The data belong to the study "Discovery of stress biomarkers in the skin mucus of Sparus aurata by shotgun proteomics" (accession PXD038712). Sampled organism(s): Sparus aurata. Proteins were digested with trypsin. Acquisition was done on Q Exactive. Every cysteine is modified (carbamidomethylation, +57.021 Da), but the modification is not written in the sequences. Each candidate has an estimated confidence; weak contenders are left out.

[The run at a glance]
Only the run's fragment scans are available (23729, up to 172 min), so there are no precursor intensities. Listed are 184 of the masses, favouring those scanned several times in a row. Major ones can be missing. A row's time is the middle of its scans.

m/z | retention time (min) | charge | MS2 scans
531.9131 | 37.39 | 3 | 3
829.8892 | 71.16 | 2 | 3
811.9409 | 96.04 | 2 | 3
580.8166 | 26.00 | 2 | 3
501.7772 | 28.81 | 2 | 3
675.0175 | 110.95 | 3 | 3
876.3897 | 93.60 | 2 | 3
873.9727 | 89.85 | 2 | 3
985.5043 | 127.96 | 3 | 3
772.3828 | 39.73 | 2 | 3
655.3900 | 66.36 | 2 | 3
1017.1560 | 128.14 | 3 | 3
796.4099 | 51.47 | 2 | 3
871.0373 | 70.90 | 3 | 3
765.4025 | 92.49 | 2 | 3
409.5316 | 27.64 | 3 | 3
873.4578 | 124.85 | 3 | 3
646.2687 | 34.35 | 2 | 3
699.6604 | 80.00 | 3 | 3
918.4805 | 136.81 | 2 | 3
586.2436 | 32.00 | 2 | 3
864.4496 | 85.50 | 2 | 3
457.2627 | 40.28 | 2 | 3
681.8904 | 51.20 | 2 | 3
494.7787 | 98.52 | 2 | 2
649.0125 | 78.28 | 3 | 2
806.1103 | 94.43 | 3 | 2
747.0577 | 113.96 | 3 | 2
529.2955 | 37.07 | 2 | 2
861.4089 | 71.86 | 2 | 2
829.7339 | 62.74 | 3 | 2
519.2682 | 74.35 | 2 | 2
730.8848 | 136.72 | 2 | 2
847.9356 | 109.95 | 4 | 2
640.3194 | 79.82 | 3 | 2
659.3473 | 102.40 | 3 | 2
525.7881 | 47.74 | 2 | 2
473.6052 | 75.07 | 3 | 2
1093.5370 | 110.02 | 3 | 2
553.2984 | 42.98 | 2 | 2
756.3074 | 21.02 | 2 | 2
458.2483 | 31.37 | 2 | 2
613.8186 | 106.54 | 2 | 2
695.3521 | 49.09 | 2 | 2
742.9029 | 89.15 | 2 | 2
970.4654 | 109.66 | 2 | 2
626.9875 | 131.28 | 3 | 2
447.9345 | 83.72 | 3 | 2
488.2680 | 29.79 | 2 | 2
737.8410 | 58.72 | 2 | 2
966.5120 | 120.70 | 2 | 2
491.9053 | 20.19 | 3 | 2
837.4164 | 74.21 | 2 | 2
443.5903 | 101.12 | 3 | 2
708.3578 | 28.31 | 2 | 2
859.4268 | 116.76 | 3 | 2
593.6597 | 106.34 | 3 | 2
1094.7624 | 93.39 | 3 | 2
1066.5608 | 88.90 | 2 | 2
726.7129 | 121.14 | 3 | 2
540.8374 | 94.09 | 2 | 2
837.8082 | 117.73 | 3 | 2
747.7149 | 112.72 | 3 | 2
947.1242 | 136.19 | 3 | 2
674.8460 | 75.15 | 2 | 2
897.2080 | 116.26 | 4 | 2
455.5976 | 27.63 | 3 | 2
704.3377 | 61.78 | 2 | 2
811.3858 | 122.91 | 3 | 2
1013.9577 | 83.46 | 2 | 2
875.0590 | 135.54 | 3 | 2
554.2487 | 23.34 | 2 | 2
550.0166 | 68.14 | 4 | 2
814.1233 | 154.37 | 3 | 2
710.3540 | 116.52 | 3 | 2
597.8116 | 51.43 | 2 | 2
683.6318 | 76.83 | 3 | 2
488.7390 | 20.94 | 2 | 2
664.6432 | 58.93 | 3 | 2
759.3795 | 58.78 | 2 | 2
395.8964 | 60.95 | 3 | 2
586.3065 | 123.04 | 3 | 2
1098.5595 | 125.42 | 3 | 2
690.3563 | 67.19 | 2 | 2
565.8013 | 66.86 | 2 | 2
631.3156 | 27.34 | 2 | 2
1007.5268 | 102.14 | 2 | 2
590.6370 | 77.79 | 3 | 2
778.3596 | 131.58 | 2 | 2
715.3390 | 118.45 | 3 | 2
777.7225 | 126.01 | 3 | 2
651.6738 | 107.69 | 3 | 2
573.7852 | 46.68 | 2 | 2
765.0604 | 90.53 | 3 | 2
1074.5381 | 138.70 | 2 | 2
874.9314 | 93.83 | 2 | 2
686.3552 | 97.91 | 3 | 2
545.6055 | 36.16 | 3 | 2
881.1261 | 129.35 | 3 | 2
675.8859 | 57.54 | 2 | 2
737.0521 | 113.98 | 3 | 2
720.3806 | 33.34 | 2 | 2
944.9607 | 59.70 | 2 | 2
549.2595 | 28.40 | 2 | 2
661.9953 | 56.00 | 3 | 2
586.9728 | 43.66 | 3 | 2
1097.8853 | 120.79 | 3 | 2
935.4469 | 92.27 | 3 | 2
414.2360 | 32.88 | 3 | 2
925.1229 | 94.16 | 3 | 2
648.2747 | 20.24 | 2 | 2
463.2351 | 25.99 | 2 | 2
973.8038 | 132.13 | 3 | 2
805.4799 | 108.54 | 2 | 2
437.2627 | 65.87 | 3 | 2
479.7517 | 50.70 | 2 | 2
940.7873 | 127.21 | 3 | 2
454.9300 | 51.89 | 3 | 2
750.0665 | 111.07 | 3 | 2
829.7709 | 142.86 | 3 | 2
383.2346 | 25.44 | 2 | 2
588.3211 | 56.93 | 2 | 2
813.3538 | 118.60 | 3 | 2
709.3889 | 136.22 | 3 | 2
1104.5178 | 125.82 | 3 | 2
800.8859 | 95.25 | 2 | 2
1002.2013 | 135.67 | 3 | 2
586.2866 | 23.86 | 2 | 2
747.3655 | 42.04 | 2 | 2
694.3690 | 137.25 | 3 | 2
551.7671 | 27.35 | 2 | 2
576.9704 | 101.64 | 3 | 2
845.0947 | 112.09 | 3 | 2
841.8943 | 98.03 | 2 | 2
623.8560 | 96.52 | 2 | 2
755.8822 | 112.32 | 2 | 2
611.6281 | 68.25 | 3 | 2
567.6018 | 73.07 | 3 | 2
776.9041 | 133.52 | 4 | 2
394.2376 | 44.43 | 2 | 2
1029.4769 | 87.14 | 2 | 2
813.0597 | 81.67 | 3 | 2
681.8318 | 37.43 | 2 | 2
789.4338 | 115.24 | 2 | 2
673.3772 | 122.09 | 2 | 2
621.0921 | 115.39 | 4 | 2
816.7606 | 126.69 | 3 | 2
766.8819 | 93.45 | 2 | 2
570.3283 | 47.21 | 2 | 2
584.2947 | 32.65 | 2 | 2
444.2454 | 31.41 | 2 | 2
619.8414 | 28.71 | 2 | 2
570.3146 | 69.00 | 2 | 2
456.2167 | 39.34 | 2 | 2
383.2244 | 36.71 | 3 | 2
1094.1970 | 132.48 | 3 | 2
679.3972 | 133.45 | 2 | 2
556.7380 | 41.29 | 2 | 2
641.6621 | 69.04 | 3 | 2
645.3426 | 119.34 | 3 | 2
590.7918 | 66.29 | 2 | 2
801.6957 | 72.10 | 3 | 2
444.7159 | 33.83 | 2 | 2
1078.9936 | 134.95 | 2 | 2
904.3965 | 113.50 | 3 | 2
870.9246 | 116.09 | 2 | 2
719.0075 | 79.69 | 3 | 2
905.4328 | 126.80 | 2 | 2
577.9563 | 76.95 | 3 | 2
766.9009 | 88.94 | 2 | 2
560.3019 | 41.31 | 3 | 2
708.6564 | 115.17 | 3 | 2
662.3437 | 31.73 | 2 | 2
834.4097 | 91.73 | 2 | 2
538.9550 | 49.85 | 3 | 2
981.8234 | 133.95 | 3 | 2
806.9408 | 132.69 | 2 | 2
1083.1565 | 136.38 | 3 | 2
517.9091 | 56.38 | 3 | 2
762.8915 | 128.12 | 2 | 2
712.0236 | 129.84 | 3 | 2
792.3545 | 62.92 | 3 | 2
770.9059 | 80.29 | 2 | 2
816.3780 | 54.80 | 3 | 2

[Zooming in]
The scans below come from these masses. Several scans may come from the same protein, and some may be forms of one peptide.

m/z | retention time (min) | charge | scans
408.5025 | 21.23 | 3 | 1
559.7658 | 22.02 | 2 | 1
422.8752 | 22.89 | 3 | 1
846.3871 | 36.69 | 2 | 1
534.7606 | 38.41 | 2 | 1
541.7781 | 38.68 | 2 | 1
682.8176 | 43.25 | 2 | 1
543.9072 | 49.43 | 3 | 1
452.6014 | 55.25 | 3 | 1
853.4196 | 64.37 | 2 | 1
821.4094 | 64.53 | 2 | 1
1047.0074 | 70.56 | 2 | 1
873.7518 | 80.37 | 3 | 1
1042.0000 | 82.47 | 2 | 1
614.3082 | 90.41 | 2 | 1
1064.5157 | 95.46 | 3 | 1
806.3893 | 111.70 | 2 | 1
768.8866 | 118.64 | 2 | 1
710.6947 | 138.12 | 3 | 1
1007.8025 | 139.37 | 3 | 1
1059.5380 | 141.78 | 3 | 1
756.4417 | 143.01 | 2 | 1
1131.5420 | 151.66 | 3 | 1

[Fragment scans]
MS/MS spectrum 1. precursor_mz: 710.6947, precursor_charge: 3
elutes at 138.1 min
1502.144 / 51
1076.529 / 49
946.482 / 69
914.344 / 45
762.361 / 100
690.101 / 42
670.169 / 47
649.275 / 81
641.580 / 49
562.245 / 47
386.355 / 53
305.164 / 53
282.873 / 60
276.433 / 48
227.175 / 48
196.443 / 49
Hits:
#1 VNVSNALSAAEQALLSGNEDK | 60%
#2 other | 40%
Protein: IQ motif containing GTPase activating protein 1 (IQGAP1, A0A671W1W4), if the peptide is right
Interpreted peaks: 762.361 = y7 | 649.275 = y6 | 946.482 = y9 | 562.245 = y5

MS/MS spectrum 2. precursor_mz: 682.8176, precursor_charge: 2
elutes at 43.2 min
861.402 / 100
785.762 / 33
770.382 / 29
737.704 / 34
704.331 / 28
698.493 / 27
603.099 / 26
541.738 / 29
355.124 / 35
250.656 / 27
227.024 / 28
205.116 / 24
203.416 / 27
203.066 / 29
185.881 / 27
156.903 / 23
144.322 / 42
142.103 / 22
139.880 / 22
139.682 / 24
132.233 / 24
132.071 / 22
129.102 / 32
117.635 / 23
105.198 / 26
Hits:
#1 SDTSIGNIADESR | 60%
#2 other | 40%
Protein: von Willebrand factor A domain-containing protein 7-like (LOC115594655, A0A671TYK1), if the peptide is right
Interpreted peaks: 861.402 = y8 | 203.066 = b2 | 770.382 = b8-H2O

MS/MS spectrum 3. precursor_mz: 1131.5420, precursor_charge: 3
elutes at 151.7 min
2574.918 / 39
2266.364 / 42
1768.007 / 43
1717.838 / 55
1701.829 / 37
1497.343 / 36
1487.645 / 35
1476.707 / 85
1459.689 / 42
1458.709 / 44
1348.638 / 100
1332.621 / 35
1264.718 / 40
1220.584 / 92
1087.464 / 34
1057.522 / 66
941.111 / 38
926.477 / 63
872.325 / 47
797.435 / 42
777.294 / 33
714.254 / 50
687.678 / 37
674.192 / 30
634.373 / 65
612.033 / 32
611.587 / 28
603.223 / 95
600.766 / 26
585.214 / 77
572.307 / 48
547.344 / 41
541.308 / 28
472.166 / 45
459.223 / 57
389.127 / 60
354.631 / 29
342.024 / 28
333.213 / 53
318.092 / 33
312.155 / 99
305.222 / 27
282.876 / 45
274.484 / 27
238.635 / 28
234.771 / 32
Hits:
#1 [Acetyl]-AASDDTEGTLTPVDFIQLQQYMEYSTLSVK | 90%
Protein: Diacylglycerol kinase (DGKA, A0A671YK00)
Interpreted peaks: 1348.638 = y11 | 312.155 = internal-PVD | 603.223 = b6 | 1220.584 = y10 | 1476.707 = y12 | 585.214 = b6-H2O | 1057.522 = y9 | 634.373 = y6 | 926.477 = y8 | 389.127 = internal-ASDD | 459.223 = internal-PVDF | 1717.838 = y14 | 333.213 = y3 | 714.254 = b7-H2O | 572.307 = internal-PVDFI | 872.325 = b9-H2O | 1459.689 = y12-NH3 | 797.435 = y7 | 547.344 = y5 | 318.092 = internal-SDD

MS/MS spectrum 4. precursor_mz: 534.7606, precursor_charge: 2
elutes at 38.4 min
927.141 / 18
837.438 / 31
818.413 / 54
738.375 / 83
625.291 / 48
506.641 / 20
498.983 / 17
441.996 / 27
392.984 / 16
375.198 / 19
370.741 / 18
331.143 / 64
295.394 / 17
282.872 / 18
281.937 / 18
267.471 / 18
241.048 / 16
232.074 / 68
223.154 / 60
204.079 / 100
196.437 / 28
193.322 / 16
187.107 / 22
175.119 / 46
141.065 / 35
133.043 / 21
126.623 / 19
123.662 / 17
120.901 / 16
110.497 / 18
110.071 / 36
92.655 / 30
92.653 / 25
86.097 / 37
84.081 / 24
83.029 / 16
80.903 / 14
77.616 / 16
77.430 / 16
Hits:
#1 CAVISYAER | 99%
Protein: Fucolectin tachylectin-4 pentraxin-1 domain-containing protein (A0A671TM06)
Interpreted peaks: 204.079 = a2 | 738.375 = y6 | 232.074 = b2 | 331.143 = b3 | 625.291 = y5 | 175.119 = y1 | 86.097 = Imm-L/I | 837.438 = y7 | 133.043 = a1 | 375.198 = y3

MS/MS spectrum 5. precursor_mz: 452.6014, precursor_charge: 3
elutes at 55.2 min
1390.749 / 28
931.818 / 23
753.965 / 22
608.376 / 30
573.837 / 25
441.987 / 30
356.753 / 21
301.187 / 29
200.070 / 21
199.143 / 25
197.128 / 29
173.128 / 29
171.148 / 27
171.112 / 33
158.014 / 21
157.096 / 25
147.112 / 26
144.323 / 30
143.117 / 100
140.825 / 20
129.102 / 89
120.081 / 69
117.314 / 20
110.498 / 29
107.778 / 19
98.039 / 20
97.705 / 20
Hits: unassigned

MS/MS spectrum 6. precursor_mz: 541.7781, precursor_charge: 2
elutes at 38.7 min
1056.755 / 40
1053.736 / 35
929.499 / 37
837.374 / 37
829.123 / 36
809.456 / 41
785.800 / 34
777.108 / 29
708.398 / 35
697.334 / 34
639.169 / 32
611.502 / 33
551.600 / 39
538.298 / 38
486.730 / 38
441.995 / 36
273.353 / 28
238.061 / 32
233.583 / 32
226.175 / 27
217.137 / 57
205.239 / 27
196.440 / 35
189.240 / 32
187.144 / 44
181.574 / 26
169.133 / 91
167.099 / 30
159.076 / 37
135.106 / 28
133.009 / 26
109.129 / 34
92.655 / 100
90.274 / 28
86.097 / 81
Hits:
#1 TGDTGIYISR | 90%
Protein: Protein scribble homolog (SCRIB, A0A671XTK5)
Interpreted peaks: 86.097 = Imm-L/I | 809.456 = y7 | 538.298 = y4 | 159.076 = b2 | 708.398 = y6

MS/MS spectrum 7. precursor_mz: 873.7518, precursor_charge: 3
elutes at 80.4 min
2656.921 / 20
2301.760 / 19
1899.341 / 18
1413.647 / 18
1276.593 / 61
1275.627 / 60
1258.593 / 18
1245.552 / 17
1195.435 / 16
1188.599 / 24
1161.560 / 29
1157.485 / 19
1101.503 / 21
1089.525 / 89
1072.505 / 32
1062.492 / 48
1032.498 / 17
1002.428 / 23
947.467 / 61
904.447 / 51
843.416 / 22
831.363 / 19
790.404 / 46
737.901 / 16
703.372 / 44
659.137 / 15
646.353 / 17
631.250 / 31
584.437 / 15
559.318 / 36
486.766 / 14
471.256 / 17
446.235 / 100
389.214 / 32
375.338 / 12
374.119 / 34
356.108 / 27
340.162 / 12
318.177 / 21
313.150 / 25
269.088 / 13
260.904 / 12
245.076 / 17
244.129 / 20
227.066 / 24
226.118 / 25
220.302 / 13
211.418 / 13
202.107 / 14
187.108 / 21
Hits:
#1 GGLGDCASIGNVSGVSVGQNSGSIGAGNK | 99%
Protein: Uncharacterized protein (A0A671VDG2)
Interpreted peaks: 446.235 = y5 | 1089.525 = y12 | 1275.627 = y14 | 904.447 = y10 | 790.404 = y9 | 703.372 = y8 | 559.318 = y6 | 389.214 = y4 | 1072.505 = y12-NH3 | 631.250 = b7 | 1188.599 = y13 | 1002.428 = b11 | 187.108 = internal-VS | 1101.503 = b12 | 318.177 = y3 | 244.129 = y2-NH3 | 831.363 = b9 | 1258.593 = y14-NH3 | 1413.647 = b16-H2O | 646.353 = y7 | 1245.552 = b14 | 1032.498 = y11

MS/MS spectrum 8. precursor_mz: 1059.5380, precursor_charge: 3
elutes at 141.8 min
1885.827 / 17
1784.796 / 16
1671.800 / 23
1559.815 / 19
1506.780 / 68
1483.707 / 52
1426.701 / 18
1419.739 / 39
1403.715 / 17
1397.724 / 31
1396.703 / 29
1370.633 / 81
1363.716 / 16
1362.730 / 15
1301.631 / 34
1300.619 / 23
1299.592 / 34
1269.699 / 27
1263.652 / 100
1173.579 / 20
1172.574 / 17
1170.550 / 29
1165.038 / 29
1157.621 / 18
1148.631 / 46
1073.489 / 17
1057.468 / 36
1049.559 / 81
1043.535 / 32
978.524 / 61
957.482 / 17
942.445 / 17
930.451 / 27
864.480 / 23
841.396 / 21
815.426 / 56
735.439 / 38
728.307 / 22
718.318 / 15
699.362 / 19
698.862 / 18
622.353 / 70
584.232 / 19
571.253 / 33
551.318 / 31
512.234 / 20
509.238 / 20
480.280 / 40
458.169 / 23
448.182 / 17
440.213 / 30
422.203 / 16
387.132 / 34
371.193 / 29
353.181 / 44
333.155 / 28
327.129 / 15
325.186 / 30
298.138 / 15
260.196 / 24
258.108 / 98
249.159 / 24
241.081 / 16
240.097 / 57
Hits:
#1 EQLSQGEALTKDELQSGVDVANEIAAGYLK | 99%
Protein: IQ motif containing GTPase activating protein 1 (IQGAP1, A0A671W1W4)
Interpreted peaks: 1263.652 = y12 | 258.108 = b2 | 1049.559 = y10 | 622.353 = y6 | 1506.780 = y15 | 978.524 = y9 | 240.097 = b2-H2O | 1148.631 = y11 | 353.181 = b3-H2O | 480.280 = y4 | 1419.739 = y14 | 735.439 = y7 | 551.318 = y5 | 440.213 = b4-H2O | 371.193 = b3 | 260.196 = y2 | 864.480 = y8 | 1403.715 = y27++ | 957.482 = b18++ | 241.081 = b2-NH3 | 1362.730 = y13

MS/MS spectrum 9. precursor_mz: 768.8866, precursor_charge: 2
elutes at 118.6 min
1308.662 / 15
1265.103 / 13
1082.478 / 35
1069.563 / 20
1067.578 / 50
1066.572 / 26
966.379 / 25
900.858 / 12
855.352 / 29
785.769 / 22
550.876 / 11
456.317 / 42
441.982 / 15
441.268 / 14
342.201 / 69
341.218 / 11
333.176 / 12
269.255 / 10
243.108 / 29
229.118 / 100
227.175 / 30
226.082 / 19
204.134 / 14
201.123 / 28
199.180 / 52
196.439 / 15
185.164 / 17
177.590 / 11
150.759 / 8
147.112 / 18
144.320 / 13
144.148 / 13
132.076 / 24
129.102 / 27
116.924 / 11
Hits:
#1 VELLVQMEDFEGK | 99%
Protein: Microfibril-associated glycoprotein 4-like (LOC115578174, A0A671WQ34)
Interpreted peaks: 229.118 = b2 | 342.201 = b3 | 199.180 = internal-LL-CO | 1082.478 = y9 | 227.175 = internal-LL | 855.352 = y7 | 201.123 = a2 | 129.102 = y1-H2O | 966.379 = y8-NH3 | 147.112 = y1 | 204.134 = y2 | 333.176 = y3 | 341.218 = internal-LVQ

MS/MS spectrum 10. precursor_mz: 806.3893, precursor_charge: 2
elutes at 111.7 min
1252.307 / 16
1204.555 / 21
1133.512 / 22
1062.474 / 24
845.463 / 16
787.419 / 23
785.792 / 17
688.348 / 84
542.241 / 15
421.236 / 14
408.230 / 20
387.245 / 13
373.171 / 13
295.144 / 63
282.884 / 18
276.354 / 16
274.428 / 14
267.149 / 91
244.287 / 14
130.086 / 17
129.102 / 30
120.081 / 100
Hits:
#1 FFLAACDVPSLEDK | 90%
Protein: IQ motif containing GTPase activating protein 1 (IQGAP1, A0A671W1W4)
Interpreted peaks: 120.081 = Imm-F | 267.149 = a2 | 688.348 = y6 | 295.144 = b2 | 129.102 = y1-H2O | 1062.474 = y9 | 787.419 = y7 | 1133.512 = y10 | 1204.555 = y11 | 408.230 = b3 | 130.086 = y1-NH3 | 542.241 = internal-PSLED | 373.171 = y3-H2O

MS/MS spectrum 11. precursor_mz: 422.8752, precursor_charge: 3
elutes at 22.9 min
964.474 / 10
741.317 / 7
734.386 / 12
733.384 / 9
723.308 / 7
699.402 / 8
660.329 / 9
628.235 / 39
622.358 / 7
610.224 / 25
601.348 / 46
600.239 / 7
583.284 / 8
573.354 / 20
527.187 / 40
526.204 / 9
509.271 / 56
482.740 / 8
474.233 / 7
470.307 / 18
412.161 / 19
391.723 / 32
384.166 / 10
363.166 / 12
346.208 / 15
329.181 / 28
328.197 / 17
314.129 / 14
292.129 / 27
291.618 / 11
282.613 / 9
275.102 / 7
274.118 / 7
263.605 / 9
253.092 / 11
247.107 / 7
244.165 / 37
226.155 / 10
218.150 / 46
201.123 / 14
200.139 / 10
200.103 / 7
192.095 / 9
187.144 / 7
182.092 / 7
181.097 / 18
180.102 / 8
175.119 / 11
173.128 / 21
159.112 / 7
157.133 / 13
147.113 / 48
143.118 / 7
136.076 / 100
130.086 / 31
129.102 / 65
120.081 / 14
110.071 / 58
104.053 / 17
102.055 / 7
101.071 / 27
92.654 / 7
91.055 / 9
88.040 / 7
Hits:
#1 QYHDTLYQAK | 99%
Protein: IQ motif containing GTPase activating protein 1 (IQGAP1, A0A671W1W4)
Interpreted peaks: 136.076 = Imm-Y | 129.102 = y1-H2O | 110.071 = Imm-H | 509.271 = y4 | 147.113 = y1 | 218.150 = y2 | 527.187 = b4-NH3 | 628.235 = b5-NH3 | 130.086 = y1-NH3 | 329.181 = y3-NH3 | 101.071 = a1 | 292.129 = b2 | 412.161 = b3-NH3 | 328.197 = y3-H2O | 346.208 = y3 | 314.129 = b5-H2O++ | 201.123 = y2-NH3 | 363.166 = internal-YQA | 253.092 = internal-HD | 200.139 = y2-H2O | 263.605 = b4-H2O++ | 526.204 = b4-H2O | 274.118 = b2-H2O | 275.102 = b2-NH3 | 622.358 = y5 | 200.103 = internal-QA | 741.317 = b6-NH3 | 88.040 = Imm-D

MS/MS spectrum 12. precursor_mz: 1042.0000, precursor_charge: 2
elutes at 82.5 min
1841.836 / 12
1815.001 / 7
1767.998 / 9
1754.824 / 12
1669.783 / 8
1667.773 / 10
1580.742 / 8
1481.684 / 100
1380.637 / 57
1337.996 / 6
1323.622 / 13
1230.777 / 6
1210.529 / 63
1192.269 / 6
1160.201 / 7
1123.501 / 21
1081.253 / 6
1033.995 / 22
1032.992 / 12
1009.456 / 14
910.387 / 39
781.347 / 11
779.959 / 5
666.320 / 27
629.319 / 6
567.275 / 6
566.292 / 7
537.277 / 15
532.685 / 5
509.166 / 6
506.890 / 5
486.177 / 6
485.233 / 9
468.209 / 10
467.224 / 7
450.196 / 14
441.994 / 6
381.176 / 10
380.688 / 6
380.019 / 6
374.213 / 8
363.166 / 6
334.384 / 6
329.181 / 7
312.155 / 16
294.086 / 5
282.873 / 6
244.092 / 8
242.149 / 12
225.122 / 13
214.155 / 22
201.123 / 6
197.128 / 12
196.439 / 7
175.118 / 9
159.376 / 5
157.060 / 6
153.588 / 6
Hits:
#1 QLSSSVTGLSNVEDEYAQR | 99%
Protein: IQ motif containing GTPase activating protein 1 (IQGAP1, A0A671W1W4)
Interpreted peaks: 1481.684 = y13 | 1210.529 = y10 | 1380.637 = y12 | 910.387 = y7 | 666.320 = y5 | 214.155 = a2 | 1123.501 = y9 | 312.155 = b3-NH3 | 537.277 = y4 | 1009.456 = y8 | 225.122 = b2-NH3 | 1323.622 = y11 | 1754.824 = y16 | 1841.836 = y17 | 1032.992 = parent-H2O++ | 242.149 = b2 | 781.347 = y6 | 1667.773 = y15 | 175.118 = y1 | 485.233 = b5-H2O | 1580.742 = y14 | 374.213 = y3 | 329.181 = b3 | 363.166 = internal-YAQ | 201.123 = internal-LS

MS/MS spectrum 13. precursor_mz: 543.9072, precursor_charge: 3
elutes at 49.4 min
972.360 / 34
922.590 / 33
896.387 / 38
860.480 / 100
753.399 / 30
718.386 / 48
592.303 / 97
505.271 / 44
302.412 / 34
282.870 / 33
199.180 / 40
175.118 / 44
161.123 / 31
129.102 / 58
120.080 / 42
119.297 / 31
Hits:
#1 ASNWFQGSCSTTQR | 90%
Protein: Fucolectin tachylectin-4 pentraxin-1 domain-containing protein (A0A671TM06)
Interpreted peaks: 592.303 = y5 | 175.118 = y1 | 505.271 = y4 | 120.080 = Imm-F | 896.387 = y8

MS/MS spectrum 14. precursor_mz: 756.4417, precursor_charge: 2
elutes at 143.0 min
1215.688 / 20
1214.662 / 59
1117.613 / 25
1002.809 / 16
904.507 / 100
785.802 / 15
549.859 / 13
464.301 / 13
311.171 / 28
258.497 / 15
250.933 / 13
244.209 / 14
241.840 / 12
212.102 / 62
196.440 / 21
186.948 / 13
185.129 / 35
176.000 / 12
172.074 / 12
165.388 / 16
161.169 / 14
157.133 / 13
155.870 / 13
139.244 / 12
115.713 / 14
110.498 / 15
Hits:
#1 ALIPNVPFQMLLR | 90%
Protein: Pyruvate carboxylase (PC, A0A671YZ76)
Interpreted peaks: 904.507 = y7 | 1214.662 = y10 | 185.129 = b2 | 311.171 = internal-PNV | 1117.613 = y9 | 157.133 = a2

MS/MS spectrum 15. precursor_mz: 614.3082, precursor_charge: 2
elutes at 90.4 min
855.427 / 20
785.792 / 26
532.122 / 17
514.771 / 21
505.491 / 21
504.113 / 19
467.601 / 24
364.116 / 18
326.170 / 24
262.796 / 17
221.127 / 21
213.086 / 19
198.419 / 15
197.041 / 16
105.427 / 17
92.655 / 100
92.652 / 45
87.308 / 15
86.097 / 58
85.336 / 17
Hits:
#1 DPLYMGLYQK | 60%
#2 other | 40%
Protein: Malic enzyme (ME2, A0A671UBY2), if the peptide is right
Interpreted peaks: 86.097 = Imm-L/I | 326.170 = b3 | 213.086 = b2

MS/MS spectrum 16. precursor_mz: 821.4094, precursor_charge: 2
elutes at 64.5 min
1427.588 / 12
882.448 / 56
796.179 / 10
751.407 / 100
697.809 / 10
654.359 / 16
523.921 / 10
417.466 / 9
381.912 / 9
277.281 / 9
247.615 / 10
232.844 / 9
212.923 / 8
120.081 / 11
Hits:
#1 TTLDETVMPPPSTPR | 60%
#2 other | 40%
Protein: RAD21 cohesin complex component a (RAD21, A0A671X6B4), if the peptide is right
Interpreted peaks: 751.407 = y7 | 882.448 = y8 | 654.359 = y6

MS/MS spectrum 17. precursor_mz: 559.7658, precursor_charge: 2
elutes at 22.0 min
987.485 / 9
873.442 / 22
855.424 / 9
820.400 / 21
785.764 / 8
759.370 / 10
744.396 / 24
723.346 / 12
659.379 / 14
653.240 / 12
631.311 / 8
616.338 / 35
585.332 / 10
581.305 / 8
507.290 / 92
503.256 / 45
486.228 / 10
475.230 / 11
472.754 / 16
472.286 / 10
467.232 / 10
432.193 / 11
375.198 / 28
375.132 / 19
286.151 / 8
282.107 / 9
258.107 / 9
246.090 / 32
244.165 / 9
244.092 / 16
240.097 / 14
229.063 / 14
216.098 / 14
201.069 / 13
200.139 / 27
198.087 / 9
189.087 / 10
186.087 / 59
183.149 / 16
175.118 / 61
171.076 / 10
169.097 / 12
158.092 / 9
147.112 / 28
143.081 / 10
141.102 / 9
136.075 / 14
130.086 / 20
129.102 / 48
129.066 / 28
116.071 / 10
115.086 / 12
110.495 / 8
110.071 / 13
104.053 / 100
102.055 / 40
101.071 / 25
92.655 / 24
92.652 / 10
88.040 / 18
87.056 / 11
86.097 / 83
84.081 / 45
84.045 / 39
Hits:
#1 MNEQLQAER | 99%
Protein: GTPase IMAP family member 7-like (LOC115591705, A0A671V9X4)
Interpreted peaks: 104.053 = Imm-M | 86.097 = Imm-L/I | 175.118 = y1 | 503.256 = y4 | 102.055 = Imm-E | 84.045 = Imm-E-H2O | 616.338 = y5 | 246.090 = b2 | 375.198 = y3 | 101.071 = Imm-Q | 744.396 = y6 | 873.442 = y7 | 375.132 = b3 | 229.063 = b2-NH3 | 87.056 = Imm-N | 486.228 = y4-NH3 | 987.485 = y8 | 158.092 = y1-NH3 | 855.424 = y7-H2O | 286.151 = y2-H2O

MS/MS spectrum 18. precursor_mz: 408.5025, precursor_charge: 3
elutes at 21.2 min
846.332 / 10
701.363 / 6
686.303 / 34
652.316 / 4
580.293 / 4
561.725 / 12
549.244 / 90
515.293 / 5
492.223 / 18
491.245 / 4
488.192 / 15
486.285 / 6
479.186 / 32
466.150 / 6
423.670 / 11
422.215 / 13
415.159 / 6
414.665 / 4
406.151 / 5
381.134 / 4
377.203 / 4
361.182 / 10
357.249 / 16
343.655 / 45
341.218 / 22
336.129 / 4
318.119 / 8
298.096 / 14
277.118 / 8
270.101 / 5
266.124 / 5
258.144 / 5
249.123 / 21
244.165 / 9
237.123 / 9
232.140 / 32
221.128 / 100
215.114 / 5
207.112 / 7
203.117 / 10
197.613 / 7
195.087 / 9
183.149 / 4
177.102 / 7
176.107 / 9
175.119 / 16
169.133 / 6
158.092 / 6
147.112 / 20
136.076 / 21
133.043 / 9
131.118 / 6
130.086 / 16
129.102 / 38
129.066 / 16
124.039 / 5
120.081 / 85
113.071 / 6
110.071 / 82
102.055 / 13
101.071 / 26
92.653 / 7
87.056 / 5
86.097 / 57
Hits:
#1 TFECHGMEGR | 99%
Protein: Fucolectin tachylectin-4 pentraxin-1 domain-containing protein (A0A671TM06)
Interpreted peaks: 221.128 = a2 | 549.244 = y5 | 120.081 = Imm-F | 110.071 = Imm-H | 343.655 = y6++ | 686.303 = y6 | 232.140 = y2 | 479.186 = y8-H2O++ | 249.123 = b2 | 492.223 = y4 | 175.119 = y1 | 488.192 = y8++ | 298.096 = internal-CH | 102.055 = Imm-E | 561.725 = y9++ | 423.670 = y7++ | 846.332 = y7 | 361.182 = y3 | 195.087 = internal-HG | 133.043 = Imm-C(cam) | 277.118 = internal-FE | 158.092 = y1-NH3 | 415.159 = y7-NH3++ | 270.101 = internal-CH-CO | 215.114 = y2-NH3 | 414.665 = y7-H2O++

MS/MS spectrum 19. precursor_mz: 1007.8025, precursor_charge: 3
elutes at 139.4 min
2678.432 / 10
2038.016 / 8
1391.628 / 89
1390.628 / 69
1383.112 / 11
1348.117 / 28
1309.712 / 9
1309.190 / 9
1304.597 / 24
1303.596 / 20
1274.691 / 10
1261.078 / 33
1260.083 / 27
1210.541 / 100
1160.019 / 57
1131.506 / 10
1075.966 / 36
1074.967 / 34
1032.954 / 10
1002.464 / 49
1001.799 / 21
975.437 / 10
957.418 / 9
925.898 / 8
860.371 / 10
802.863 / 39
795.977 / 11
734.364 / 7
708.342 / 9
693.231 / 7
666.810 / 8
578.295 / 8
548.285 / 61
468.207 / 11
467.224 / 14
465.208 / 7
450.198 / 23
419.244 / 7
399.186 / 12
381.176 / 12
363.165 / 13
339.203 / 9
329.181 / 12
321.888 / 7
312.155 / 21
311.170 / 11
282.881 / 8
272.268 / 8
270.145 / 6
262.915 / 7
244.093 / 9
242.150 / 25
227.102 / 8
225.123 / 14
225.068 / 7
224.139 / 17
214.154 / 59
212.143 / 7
Hits:
#1 QLSSSVTGLSNVEDEYAQRYMDELMR | 99%
Protein: IQ motif containing GTPase activating protein 1 (IQGAP1, A0A671W1W4)
Interpreted peaks: 1210.541 = y20++ | 1390.628 = y24++ | 548.285 = y4 | 214.154 = a2 | 1160.019 = y19++ | 802.863 = y12++ | 1074.967 = y17++ | 1260.083 = y21++ | 242.150 = b2 | 1001.799 = parent-H2O+++ | 312.155 = b3-NH3 | 1303.596 = y22++ | 224.139 = b2-H2O | 225.123 = b2-NH3 | 363.165 = internal-YAQ | 399.186 = b4-NH3 | 329.181 = b3 | 311.170 = b3-H2O | 860.371 = y13++ | 1131.506 = y18++ | 957.418 = y7 | 419.244 = y3

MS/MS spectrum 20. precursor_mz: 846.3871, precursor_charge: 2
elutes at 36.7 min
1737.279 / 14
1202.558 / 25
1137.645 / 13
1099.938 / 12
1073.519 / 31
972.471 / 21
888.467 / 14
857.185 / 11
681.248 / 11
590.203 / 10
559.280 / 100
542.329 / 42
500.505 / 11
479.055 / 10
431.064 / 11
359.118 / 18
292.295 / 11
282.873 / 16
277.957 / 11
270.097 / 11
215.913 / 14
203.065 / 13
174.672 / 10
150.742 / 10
Hits:
#1 SDSSLETSDNNPGGALK | 90%
Protein: Inositol polyphosphate-5-phosphatase F (INPP5F, A0A671Y1V9)
Interpreted peaks: 542.329 = y6 | 1073.519 = y11 | 1202.558 = y12 | 972.471 = y10 | 359.118 = b4-H2O | 203.065 = b2

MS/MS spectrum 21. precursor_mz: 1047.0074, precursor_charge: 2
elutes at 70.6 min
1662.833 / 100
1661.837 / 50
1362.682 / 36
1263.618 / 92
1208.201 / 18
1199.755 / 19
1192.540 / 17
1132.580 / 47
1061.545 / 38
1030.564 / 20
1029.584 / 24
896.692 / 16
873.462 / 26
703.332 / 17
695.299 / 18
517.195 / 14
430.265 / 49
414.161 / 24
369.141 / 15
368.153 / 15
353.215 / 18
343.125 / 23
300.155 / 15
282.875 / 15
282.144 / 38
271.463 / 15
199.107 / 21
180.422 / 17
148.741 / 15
Hits:
#1 ESGSAPTTVMASTGGTLDSPVK | 90%
Protein: Eukaryotic translation initiation factor 3 subunit H (EIF3H, A0A671X900)
Interpreted peaks: 1662.833 = y17 M+1 | 1263.618 = y13 | 1661.837 = y17 | 430.265 = y4 | 1132.580 = y12 | 1061.545 = y11 | 282.144 = internal-PTT-H2O | 1362.682 = y14 | 873.462 = y9 | 414.161 = b5-H2O | 343.125 = b4-H2O | 199.107 = internal-PT | 300.155 = internal-PTT

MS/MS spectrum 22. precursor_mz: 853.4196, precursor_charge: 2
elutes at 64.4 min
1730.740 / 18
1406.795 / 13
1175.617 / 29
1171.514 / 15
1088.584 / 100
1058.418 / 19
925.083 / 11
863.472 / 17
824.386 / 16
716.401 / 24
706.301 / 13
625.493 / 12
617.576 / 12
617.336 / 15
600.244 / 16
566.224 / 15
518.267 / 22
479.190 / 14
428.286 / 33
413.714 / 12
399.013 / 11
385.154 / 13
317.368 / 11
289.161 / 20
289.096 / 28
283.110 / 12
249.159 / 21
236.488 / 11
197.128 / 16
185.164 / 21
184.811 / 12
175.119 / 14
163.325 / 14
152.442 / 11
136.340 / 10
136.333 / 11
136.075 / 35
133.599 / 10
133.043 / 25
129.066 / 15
Hits:
#1 ELCQSPQFVVNGATR | 99%
Protein: Zgc:85932 (zgc:85932, A0A671WES0)
Interpreted peaks: 1088.584 = y10 | 1175.617 = y11 | 133.043 = Imm-C(cam) | 716.401 = y7 | 518.267 = y5 | 863.472 = y8 | 600.244 = b5-H2O | 617.336 = y6 | 175.119 = y1 | 385.154 = b3-H2O

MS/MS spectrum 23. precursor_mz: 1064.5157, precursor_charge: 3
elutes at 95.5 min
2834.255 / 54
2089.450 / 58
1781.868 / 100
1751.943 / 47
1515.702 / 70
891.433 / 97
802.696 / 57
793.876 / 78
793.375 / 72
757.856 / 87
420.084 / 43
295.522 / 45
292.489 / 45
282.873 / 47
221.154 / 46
Hits:
#1 LLSQEEGEYFNVPVAPEGEEGNEELRQK selected as M+1 | 60%
#2 other | 40%
Protein: Protein kinase C (PRKCB, A0A671XT61), if the peptide is right
Interpreted peaks: 1781.868 = y16 | 891.433 = y16++ | 757.856 = y13++ | 793.876 = y14++ M+1 | 793.375 = y14++

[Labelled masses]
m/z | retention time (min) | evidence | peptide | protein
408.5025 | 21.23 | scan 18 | TFECHGMEGR | Fucolectin tachylectin-4 pentraxin-1 domain-containing protein (A0A671TM06)
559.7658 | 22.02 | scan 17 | MNEQLQAER | GTPase IMAP family member 7-like (A0A671V9X4)
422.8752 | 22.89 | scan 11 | QYHDTLYQAK | IQGAP1
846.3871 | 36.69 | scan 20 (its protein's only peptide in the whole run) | SDSSLETSDNNPGGALK | INPP5F (rests on one peptide)
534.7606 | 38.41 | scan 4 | CAVISYAER | Fucolectin tachylectin-4 pentraxin-1 domain-containing protein (A0A671TM06)
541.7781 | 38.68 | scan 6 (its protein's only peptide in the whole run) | TGDTGIYISR | SCRIB (rests on one peptide)
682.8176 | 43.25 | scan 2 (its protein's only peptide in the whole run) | SDTSIGNIADESR (uncertain) | von Willebrand factor A domain-containing protein 7-like (A0A671TYK1), if the peptide is right (rests on one peptide)
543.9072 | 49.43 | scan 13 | ASNWFQGSCSTTQR | Fucolectin tachylectin-4 pentraxin-1 domain-containing protein (A0A671TM06)
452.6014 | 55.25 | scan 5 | unlabelled | -
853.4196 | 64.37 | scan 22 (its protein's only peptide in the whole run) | ELCQSPQFVVNGATR | Zgc:85932 (A0A671WES0) (rests on one peptide)
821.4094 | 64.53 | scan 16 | TTLDETVMPPPSTPR (uncertain) | RAD21, if the peptide is right
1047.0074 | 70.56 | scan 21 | ESGSAPTTVMASTGGTLDSPVK | EIF3H
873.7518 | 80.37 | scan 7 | GGLGDCASIGNVSGVSVGQNSGSIGAGNK | Uncharacterized protein (A0A671VDG2)
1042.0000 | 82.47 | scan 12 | QLSSSVTGLSNVEDEYAQR | IQGAP1
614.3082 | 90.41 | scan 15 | DPLYMGLYQK (uncertain) | ME2, if the peptide is right
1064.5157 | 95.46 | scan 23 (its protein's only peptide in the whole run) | LLSQEEGEYFNVPVAPEGEEGNEELRQK selected as M+1 (uncertain) | PRKCB, if the peptide is right (rests on one peptide)
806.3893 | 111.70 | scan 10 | FFLAACDVPSLEDK | IQGAP1
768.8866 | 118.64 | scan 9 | VELLVQMEDFEGK | Microfibril-associated glycoprotein 4-like (A0A671WQ34)
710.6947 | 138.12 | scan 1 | VNVSNALSAAEQALLSGNEDK (uncertain) | IQGAP1, if the peptide is right
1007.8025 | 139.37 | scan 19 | QLSSSVTGLSNVEDEYAQRYMDELMR | IQGAP1
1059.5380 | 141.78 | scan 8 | EQLSQGEALTKDELQSGVDVANEIAAGYLK | IQGAP1
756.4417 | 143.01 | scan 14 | ALIPNVPFQMLLR | Pyruvate carboxylase (A0A671YZ76)
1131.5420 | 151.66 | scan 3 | [Acetyl]-AASDDTEGTLTPVDFIQLQQYMEYSTLSVK | DGKA

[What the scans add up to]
- Scans 4, 13 and 18: 3 peptides of Fucolectin tachylectin-4 pentraxin-1 domain-containing protein (A0A671TM06). These scans cover residues 51-64, 117-125 and 279-288 of its 323 residues.
- Scans 8, 10, 11, 12 and 19: 5 peptides of IQ motif containing GTPase activating protein 1 (IQGAP1, A0A671W1W4). These scans cover residues 255-264, 355-384, 475-500 and 1262-1275 of its 1653 residues. Scan 1 may belong here too.